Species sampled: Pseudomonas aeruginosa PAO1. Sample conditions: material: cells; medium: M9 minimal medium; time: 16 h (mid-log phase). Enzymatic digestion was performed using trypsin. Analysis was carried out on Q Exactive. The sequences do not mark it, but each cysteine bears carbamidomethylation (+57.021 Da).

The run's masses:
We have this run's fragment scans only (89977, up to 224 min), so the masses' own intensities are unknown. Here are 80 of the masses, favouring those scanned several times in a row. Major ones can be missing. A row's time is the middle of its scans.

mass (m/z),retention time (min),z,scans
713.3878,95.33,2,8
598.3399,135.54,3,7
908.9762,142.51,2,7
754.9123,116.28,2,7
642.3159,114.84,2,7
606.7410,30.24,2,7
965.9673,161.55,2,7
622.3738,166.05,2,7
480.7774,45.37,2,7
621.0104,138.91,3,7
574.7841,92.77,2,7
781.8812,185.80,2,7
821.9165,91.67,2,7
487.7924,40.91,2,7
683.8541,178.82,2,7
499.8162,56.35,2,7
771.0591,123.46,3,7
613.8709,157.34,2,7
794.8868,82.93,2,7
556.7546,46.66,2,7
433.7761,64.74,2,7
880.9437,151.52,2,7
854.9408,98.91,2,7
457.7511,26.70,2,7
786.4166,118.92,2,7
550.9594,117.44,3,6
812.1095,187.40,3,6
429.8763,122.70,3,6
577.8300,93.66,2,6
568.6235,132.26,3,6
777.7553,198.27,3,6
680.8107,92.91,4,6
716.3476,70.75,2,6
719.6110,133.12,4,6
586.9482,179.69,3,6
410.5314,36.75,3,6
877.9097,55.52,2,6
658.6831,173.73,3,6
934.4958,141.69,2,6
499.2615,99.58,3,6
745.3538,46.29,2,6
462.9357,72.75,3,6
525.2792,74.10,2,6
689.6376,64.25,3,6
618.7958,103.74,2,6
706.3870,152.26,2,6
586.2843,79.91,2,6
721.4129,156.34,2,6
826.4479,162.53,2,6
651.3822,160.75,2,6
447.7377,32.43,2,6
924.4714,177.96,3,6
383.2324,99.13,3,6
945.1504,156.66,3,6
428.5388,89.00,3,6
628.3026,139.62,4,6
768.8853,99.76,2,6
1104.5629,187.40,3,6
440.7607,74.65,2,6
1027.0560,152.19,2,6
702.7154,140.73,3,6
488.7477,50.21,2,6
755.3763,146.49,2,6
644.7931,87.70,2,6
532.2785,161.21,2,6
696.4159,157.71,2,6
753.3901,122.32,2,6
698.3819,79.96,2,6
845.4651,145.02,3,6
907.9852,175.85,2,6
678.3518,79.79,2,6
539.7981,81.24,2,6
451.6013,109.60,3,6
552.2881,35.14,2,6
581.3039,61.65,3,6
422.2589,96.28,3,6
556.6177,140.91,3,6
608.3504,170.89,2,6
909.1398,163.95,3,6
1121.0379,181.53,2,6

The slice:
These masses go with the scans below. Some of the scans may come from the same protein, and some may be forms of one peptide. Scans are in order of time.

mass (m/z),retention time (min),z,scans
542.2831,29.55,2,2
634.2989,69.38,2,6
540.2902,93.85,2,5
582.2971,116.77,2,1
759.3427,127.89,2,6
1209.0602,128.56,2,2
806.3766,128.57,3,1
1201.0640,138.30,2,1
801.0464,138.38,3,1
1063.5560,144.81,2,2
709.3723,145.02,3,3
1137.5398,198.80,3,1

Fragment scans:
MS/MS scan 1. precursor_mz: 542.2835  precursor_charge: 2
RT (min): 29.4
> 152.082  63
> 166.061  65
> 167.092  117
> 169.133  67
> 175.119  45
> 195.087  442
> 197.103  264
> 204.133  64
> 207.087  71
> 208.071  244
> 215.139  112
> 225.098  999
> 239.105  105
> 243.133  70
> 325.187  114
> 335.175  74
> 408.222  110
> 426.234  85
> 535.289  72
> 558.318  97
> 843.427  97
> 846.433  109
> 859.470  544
Peak assignments: 225.098 -> b2, 859.470 -> y8, 197.103 -> a2, 325.187 -> internal PVQ, 426.234 -> internal PVQT, 335.175 -> y3, 535.289 -> y5, 207.087 -> b2-H2O, 204.133 -> y2
Top candidate: SHPVQTVMGK [0.90]

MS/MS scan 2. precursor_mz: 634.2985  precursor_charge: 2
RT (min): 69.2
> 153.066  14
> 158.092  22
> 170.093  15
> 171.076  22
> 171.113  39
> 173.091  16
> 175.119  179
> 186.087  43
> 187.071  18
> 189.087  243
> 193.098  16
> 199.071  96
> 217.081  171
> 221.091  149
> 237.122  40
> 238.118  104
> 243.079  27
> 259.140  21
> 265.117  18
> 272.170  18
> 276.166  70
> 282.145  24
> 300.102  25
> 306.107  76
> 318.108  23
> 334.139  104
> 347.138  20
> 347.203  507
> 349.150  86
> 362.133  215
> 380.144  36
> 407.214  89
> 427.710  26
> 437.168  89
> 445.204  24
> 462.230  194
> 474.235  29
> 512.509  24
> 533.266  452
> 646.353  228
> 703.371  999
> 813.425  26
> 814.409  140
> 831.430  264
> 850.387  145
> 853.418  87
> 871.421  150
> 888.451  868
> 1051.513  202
Peak assignments: 703.371 -> y7, 888.451 -> y9, 347.203 -> y3, 533.266 -> y5, 831.430 -> y8, 189.087 -> a2, 646.353 -> y6, 362.133 -> b3-H2O, 1051.513 -> y10, 462.230 -> y4, 175.119 -> y1, 217.081 -> b2, 871.421 -> y9-NH3, 221.091 -> internal YG, 814.409 -> y8-NH3, 199.071 -> b2-H2O, 407.214 -> y8-H2O 2+, 437.168 -> b4, 349.150 -> internal YGQ, 276.166 -> y2, 186.087 -> internal GQ, 237.122 -> internal TY-CO, 171.113 -> internal GL, 380.144 -> b3, 813.425 -> y8-H2O, 445.204 -> y4-NH3, 158.092 -> y1-NH3, 259.140 -> y2-NH3, 265.117 -> internal TY, 187.071 -> internal AD, 173.091 -> internal AT, 193.098 -> internal YG-CO
Top candidate: DTYGQGLADATR [0.99]

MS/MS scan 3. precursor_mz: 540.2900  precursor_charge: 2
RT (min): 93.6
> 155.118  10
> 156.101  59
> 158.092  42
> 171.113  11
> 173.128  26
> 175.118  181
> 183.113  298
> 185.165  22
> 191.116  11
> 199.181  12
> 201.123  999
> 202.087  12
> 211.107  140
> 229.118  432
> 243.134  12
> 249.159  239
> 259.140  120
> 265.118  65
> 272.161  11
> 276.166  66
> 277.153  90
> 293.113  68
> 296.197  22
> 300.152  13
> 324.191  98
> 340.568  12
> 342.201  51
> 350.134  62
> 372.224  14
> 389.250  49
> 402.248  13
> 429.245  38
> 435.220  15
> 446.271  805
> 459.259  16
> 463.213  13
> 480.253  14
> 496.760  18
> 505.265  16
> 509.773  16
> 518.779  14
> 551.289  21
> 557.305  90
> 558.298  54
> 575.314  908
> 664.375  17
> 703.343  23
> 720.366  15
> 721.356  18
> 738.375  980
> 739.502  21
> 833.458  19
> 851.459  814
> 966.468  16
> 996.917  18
Peak assignments: 201.123 -> a2, 738.375 -> y6, 575.314 -> y5, 851.459 -> y7, 446.271 -> y4, 229.118 -> b2, 249.159 -> internal LY-CO, 175.118 -> y1, 211.107 -> b2-H2O, 259.140 -> y2-NH3, 324.191 -> b3-H2O, 277.153 -> internal LY, 557.305 -> y5-H2O, 293.113 -> internal YE, 276.166 -> y2, 265.118 -> internal YE-CO, 350.134 -> internal YEG, 342.201 -> b3, 389.250 -> y3, 158.092 -> y1-NH3, 429.245 -> y4-NH3, 833.458 -> y7-H2O, 721.356 -> y6-NH3, 505.265 -> b4, 720.366 -> y6-H2O, 372.224 -> y3-NH3, 300.152 -> internal EGL, 272.161 -> internal GLT, 171.113 -> internal GL
Top candidate: EVLYEGLTR [0.99]

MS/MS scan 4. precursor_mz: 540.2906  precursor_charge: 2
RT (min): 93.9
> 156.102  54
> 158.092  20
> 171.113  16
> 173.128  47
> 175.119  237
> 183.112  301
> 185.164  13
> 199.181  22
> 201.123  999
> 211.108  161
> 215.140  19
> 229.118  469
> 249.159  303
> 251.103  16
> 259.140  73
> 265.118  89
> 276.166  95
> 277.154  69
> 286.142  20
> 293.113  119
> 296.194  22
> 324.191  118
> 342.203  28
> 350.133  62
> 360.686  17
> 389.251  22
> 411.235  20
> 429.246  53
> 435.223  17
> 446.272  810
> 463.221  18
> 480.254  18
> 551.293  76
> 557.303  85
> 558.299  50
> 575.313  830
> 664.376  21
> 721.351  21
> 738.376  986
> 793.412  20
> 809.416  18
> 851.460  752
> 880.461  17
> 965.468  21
The same precursor as scan 3 and at about the same time. Shared peaks include that scan's b3, y1, y2, y3, y4, y5, y6 and y7.
Peak assignments: 201.123 -> a2, 738.376 -> y6, 575.313 -> y5, 446.272 -> y4, 851.460 -> y7, 229.118 -> b2, 249.159 -> internal LY-CO, 175.119 -> y1, 211.108 -> b2-H2O, 293.113 -> internal YE, 324.191 -> b3-H2O, 276.166 -> y2, 265.118 -> internal YE-CO, 557.303 -> y5-H2O, 259.140 -> y2-NH3, 277.154 -> internal LY, 350.133 -> internal YEG, 429.246 -> y4-NH3, 342.203 -> b3, 389.251 -> y3, 721.351 -> y6-NH3, 158.092 -> y1-NH3, 215.140 -> internal LT, 463.221 -> internal LYEG, 360.686 -> y6-H2O 2+, 171.113 -> internal GL
Top candidate: EVLYEGLTR [0.99]

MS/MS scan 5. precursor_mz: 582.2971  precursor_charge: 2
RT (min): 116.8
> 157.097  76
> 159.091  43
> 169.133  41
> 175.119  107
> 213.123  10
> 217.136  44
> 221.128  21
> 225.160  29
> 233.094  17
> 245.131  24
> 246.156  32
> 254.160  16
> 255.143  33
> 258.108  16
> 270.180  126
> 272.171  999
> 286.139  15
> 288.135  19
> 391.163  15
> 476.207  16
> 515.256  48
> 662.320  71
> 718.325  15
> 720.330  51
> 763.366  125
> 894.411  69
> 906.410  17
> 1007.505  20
Peak assignments: 272.171 -> y2, 270.180 -> b3, 763.366 -> y7, 175.119 -> y1, 157.097 -> b2, 662.320 -> y6, 894.411 -> y8, 515.256 -> y5, 217.136 -> internal LM-CO, 255.143 -> y2-NH3, 245.131 -> internal LM, 233.094 -> internal MT, 254.160 -> y2-H2O, 391.163 -> internal FGAD
Top candidate: GVLMTFGADPR [0.99]

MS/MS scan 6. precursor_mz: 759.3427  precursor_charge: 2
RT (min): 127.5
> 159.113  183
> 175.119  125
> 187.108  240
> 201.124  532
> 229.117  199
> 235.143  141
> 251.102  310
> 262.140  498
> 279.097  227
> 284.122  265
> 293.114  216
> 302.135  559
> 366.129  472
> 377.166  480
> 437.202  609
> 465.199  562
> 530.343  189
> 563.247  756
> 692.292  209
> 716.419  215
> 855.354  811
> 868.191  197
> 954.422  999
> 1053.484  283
Peak assignments: 954.422 -> y7, 855.354 -> y6, 563.247 -> y4, 437.202 -> a4, 465.199 -> b4, 302.135 -> b3, 262.140 -> y2, 377.166 -> y3, 366.129 -> internal SDY, 251.102 -> internal DY-CO, 1053.484 -> y8, 284.122 -> b3-H2O, 187.108 -> b2, 279.097 -> internal DY, 293.114 -> internal YE, 692.292 -> y5, 159.113 -> a2
Top candidate: VSDYVVYEWDDK [0.99]

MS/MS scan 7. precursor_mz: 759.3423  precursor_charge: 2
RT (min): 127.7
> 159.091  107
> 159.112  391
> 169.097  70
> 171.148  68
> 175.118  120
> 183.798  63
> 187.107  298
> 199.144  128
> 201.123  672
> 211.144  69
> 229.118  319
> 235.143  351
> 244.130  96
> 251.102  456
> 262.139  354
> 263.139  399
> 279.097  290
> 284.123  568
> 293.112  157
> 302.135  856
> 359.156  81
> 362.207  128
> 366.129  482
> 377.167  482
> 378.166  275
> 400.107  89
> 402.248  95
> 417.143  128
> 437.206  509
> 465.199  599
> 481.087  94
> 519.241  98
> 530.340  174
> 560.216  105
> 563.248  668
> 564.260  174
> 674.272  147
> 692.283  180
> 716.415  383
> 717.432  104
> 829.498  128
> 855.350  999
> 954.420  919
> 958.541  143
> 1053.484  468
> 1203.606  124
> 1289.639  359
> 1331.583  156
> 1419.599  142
Same precursor as scan 6 and at about the same time. The peaks in common include scan 6's b4, y2, y3, y4, y5, y6, y7 and y8.
Peak assignments: 855.350 -> y6, 954.420 -> y7, 302.135 -> b3, 563.248 -> y4, 465.199 -> b4, 284.123 -> b3-H2O, 437.206 -> a4, 377.167 -> y3, 366.129 -> internal SDY, 1053.484 -> y8, 251.102 -> internal DY-CO, 263.139 -> internal YV, 159.112 -> a2, 262.139 -> y2, 235.143 -> internal YV-CO, 187.107 -> b2, 279.097 -> internal DY, 378.166 -> internal DYV, 692.283 -> y5, 564.260 -> b5, 293.112 -> internal YE, 1331.583 -> y10, 674.272 -> y5-H2O, 199.144 -> internal VV, 417.143 -> internal WDD, 362.207 -> internal YVV, 159.091 -> immonium W, 244.130 -> y2-H2O, 359.156 -> y3-H2O, 169.097 -> b2-H2O, 171.148 -> internal VV-CO
Top candidate: VSDYVVYEWDDK [0.99]

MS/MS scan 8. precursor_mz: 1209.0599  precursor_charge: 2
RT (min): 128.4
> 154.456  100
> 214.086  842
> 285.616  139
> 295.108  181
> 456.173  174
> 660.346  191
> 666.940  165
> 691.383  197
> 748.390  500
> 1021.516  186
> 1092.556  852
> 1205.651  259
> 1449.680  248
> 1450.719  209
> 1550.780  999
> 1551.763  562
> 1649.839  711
Peak assignments: 1550.780 -> y15, 1092.556 -> y11, 1649.839 -> y16, 748.390 -> y7, 1205.651 -> y12, 691.383 -> y6, 1021.516 -> y10, 295.108 -> b2
Top candidate: FM[Oxidation]SDDGVVTDELATTAGGPQYVK [0.90]

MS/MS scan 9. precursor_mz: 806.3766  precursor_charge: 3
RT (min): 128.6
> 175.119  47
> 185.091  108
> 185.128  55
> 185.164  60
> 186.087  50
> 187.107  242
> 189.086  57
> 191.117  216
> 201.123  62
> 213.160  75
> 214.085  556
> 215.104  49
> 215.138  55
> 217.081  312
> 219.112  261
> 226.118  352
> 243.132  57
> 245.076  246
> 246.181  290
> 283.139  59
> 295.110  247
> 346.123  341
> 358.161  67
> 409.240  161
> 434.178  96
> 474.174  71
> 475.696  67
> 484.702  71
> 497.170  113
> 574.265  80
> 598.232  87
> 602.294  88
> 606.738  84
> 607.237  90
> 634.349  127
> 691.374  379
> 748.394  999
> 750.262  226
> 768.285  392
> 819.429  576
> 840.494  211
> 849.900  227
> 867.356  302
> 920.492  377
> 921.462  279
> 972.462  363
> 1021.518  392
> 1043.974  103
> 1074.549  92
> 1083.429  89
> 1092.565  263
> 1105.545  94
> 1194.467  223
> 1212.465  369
Same neutral mass as scan 8, at another charge and at about the same time. The peaks in common include scan 8's b2, y6, y7, y10 and y11.
Peak assignments: 748.394 -> y7, 819.429 -> y8, 768.285 -> b7, 1021.518 -> y10, 691.374 -> y6, 920.492 -> y9, 1212.465 -> b11, 226.118 -> internal PQ, 346.123 -> internal TDE, 217.081 -> internal TD, 867.356 -> b8, 246.181 -> y2, 1092.565 -> y11, 295.110 -> b2, 245.076 -> internal DE, 750.262 -> b7-H2O, 1194.467 -> b11-H2O, 409.240 -> y3, 634.349 -> y5, 497.170 -> b4, 1074.549 -> y11-H2O, 1083.429 -> b10, 358.161 -> internal DEL, 201.123 -> internal VT, 283.139 -> internal GPQ, 189.086 -> internal TD-CO, 243.132 -> internal EL, 185.128 -> internal LA, 215.138 -> internal EL-CO, 186.087 -> internal AGG
Top candidate: FM[Oxidation]SDDGVVTDELATTAGGPQYVK [0.99]

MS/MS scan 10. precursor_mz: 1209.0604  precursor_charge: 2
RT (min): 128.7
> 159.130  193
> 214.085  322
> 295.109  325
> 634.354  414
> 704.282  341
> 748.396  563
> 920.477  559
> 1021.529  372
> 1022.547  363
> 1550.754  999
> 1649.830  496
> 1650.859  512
The same precursor as scan 8 and at about the same time. Shared peaks include scan 8's b2, y7, y10, y15 and y16.
Peak assignments: 1550.754 -> y15, 748.396 -> y7, 920.477 -> y9, 1649.830 -> y16, 634.354 -> y5, 1021.529 -> y10, 704.282 -> b7-CH4SO, 295.109 -> b2
Top candidate: FM[Oxidation]SDDGVVTDELATTAGGPQYVK [0.90]

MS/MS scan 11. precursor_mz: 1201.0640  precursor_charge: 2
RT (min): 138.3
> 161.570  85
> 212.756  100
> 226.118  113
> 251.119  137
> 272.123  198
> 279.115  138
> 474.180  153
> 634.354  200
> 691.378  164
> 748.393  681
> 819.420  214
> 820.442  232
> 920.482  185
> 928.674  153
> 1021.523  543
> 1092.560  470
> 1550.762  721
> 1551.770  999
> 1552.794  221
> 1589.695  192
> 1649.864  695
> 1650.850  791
Relative to scan 8, the neutral mass is about 15.99 Da lighter. The peaks in common include that scan's y6, y7, y10, y11, y15 and y16. Shifted by that mass: scan 8's b2 to 279.115.
Peak assignments: 1551.770 -> y15 isotope, 1550.762 -> y15, 1649.864 -> y16, 748.393 -> y7, 1021.523 -> y10, 1092.560 -> y11, 819.420 -> y8, 634.354 -> y5, 272.123 -> internal DGV, 920.482 -> y9, 691.378 -> y6, 279.115 -> b2, 251.119 -> a2, 226.118 -> internal PQ
Top candidate: FMSDDGVVTDELATTAGGPQYVK [0.90]

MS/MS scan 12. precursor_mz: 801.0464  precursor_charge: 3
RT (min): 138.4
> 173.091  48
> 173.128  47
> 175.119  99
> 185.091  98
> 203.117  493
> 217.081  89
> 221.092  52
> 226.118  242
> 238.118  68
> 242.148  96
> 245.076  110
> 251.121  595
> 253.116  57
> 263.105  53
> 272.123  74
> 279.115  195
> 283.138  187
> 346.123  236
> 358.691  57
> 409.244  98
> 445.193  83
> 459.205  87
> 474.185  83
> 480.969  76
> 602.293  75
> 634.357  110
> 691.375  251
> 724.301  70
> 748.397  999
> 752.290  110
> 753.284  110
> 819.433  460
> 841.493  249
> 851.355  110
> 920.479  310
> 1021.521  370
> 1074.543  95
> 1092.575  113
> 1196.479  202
The same neutral mass as scan 11, in a different charge state and at about the same time. Recurring here: scan 11's b2, y5, y6, y7, y8, y9, y10 and y11.
Peak assignments: 748.397 -> y7, 251.121 -> a2, 819.433 -> y8, 1021.521 -> y10, 920.479 -> y9, 691.375 -> y6, 226.118 -> internal PQ, 346.123 -> internal TDE, 1196.479 -> b11, 279.115 -> b2, 283.138 -> internal GPQ, 1092.575 -> y11, 752.290 -> b7, 634.357 -> y5, 851.355 -> b8, 245.076 -> internal DE, 409.244 -> y3, 1074.543 -> y11-H2O, 217.081 -> internal TD, 459.205 -> internal TDEL, 445.193 -> internal VTDE, 272.123 -> internal DGV, 173.091 -> internal AT
Top candidate: FMSDDGVVTDELATTAGGPQYVK [0.99]

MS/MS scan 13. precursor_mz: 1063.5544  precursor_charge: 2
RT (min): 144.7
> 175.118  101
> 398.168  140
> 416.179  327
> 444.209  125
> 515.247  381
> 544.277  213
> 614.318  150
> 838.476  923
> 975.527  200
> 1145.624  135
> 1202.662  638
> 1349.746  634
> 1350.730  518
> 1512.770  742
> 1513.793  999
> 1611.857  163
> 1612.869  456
Peak assignments: 838.476 -> y8, 1512.770 -> y14, 1202.662 -> y12, 1349.746 -> y13, 515.247 -> b6, 416.179 -> b5, 975.527 -> y9, 1611.857 -> y15, 614.318 -> b7, 398.168 -> b5-H2O, 1145.624 -> y11, 175.118 -> y1
Top candidate: ASGAEVVYFGGLHPEAGPLVR [0.90]

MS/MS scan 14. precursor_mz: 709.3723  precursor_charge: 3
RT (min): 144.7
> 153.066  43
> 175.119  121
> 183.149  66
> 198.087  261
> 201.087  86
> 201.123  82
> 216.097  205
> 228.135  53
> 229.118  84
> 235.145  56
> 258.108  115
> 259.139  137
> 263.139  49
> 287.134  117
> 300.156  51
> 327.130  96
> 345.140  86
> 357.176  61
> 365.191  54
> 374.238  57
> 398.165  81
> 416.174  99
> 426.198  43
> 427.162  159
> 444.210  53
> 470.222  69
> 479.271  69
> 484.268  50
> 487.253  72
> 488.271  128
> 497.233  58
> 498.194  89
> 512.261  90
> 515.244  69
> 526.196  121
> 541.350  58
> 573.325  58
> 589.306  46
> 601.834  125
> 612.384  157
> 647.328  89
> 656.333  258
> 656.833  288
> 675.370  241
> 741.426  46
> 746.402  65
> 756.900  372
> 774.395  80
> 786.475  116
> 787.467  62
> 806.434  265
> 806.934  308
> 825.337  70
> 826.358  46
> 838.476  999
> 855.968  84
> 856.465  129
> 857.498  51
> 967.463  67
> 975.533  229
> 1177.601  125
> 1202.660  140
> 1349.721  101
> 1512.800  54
The same neutral mass as scan 13, in a different charge state and at about the same time. Shared peaks include scan 13's b5, b6, y1, y8, y9, y12, y13 and y14.
Peak assignments: 838.476 -> y8, 756.900 -> y14 2+, 806.934 -> y15 2+ isotope, 806.434 -> y15 2+, 198.087 -> b3-H2O, 675.370 -> y13 2+, 975.533 -> y9, 216.097 -> b3, 612.384 -> y6, 1202.660 -> y12, 259.139 -> a4, 856.465 -> y16 2+ isotope, 488.271 -> y9 2+, 601.834 -> y12 2+, 175.119 -> y1, 287.134 -> b4, 258.108 -> internal GAE, 1349.721 -> y13, 416.174 -> b5, 201.087 -> internal AE, 345.140 -> internal SGAE, 229.118 -> internal EV, 855.968 -> y16 2+, 201.123 -> internal EV-CO, 398.165 -> b5-H2O, 487.253 -> a6, 515.244 -> b6, 479.271 -> y9-H2O 2+, 357.176 -> internal GAEV, 573.325 -> y11 2+, 541.350 -> y5, 497.233 -> b6-H2O, 235.145 -> internal VY-CO, 365.191 -> internal GGLH, 1512.800 -> y14, 228.135 -> internal GGL, 300.156 -> internal AEV, 263.139 -> internal VY, 741.426 -> y7
Top candidate: ASGAEVVYFGGLHPEAGPLVR [0.99]

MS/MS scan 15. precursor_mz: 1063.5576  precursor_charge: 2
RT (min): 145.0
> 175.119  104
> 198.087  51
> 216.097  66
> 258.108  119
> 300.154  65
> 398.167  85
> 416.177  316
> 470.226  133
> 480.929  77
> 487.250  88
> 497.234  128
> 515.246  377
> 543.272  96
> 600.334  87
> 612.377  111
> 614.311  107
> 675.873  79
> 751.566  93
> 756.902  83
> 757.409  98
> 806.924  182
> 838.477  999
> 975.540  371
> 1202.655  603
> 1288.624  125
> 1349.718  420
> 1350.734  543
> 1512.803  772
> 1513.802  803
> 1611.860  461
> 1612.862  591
Same neutral mass as scan 14, in a different charge state and at about the same time. Shared peaks include scan 14's y1, y6, y8, y9, y12, y13, y14 and y14 2+.
Peak assignments: 838.477 -> y8, 1513.802 -> y14 isotope, 1512.803 -> y14, 1202.655 -> y12, 1612.862 -> y15 isotope, 1611.860 -> y15, 1349.718 -> y13, 515.246 -> b6, 975.540 -> y9, 416.177 -> b5, 497.234 -> b6-H2O, 1288.624 -> b13, 258.108 -> internal GAE, 612.377 -> y6, 614.311 -> b7, 175.119 -> y1, 757.409 -> y14 2+ isotope, 487.250 -> a6, 398.167 -> b5-H2O, 756.902 -> y14 2+, 216.097 -> b3, 300.154 -> internal AEV, 198.087 -> b3-H2O
Top candidate: ASGAEVVYFGGLHPEAGPLVR [0.99]

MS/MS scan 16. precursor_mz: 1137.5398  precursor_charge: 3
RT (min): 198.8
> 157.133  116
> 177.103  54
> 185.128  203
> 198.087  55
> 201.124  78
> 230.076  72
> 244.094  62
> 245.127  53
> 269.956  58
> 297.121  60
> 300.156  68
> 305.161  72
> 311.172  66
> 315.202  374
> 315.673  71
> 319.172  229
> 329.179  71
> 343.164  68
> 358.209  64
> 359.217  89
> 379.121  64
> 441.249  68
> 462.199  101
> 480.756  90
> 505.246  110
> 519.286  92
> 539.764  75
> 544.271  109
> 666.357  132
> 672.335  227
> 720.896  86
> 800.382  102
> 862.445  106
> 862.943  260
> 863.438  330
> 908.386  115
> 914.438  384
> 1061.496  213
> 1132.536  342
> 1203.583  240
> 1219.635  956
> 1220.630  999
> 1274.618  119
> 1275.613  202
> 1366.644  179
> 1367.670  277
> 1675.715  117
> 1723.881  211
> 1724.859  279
Peak assignments: 914.438 -> y10, 315.202 -> y3, 1132.536 -> y12, 1203.583 -> y13, 672.335 -> y7, 1061.496 -> y11, 1275.613 -> y14 isotope, 1274.618 -> y14, 1675.715 -> b16-H2O, 908.386 -> b9, 544.271 -> y5, 800.382 -> y9, 462.199 -> b5, 201.124 -> y2-NH3
Top candidate: AGGFEPEGYTLYSYASIQSLAAAFNGAGANDPAK at M+2 [0.90]

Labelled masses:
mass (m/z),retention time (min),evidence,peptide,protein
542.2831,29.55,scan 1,SHPVQTVMGK,PA4913
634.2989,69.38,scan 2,DTYGQGLADATR,PA4913
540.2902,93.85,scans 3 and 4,EVLYEGLTR,PA4913
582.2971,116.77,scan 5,GVLMTFGADPR,PA4913
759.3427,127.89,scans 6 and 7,VSDYVVYEWDDK,PA4913
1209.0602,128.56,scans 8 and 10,FM[Oxidation]SDDGVVTDELATTAGGPQYVK,PA4913
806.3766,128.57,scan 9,FM[Oxidation]SDDGVVTDELATTAGGPQYVK,PA4913
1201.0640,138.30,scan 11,FMSDDGVVTDELATTAGGPQYVK,PA4913
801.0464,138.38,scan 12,FMSDDGVVTDELATTAGGPQYVK,PA4913
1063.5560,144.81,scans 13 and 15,ASGAEVVYFGGLHPEAGPLVR,PA4913
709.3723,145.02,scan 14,ASGAEVVYFGGLHPEAGPLVR,PA4913
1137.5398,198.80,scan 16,AGGFEPEGYTLYSYASIQSLAAAFNGAGANDPAK at M+2,PA4913

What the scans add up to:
- Scans 1, 2, 3, 4, 5, 6, 7, 8, 9, 10, 11, 12, 13, 14, 15 and 16: 8 peptides of Amino acid binding protein (PA4913, Q9HUQ0). These scans cover residues 175-186, 196-204, 218-238, 249-282, 296-329, 336-345 and 356-367 of its 374 residues.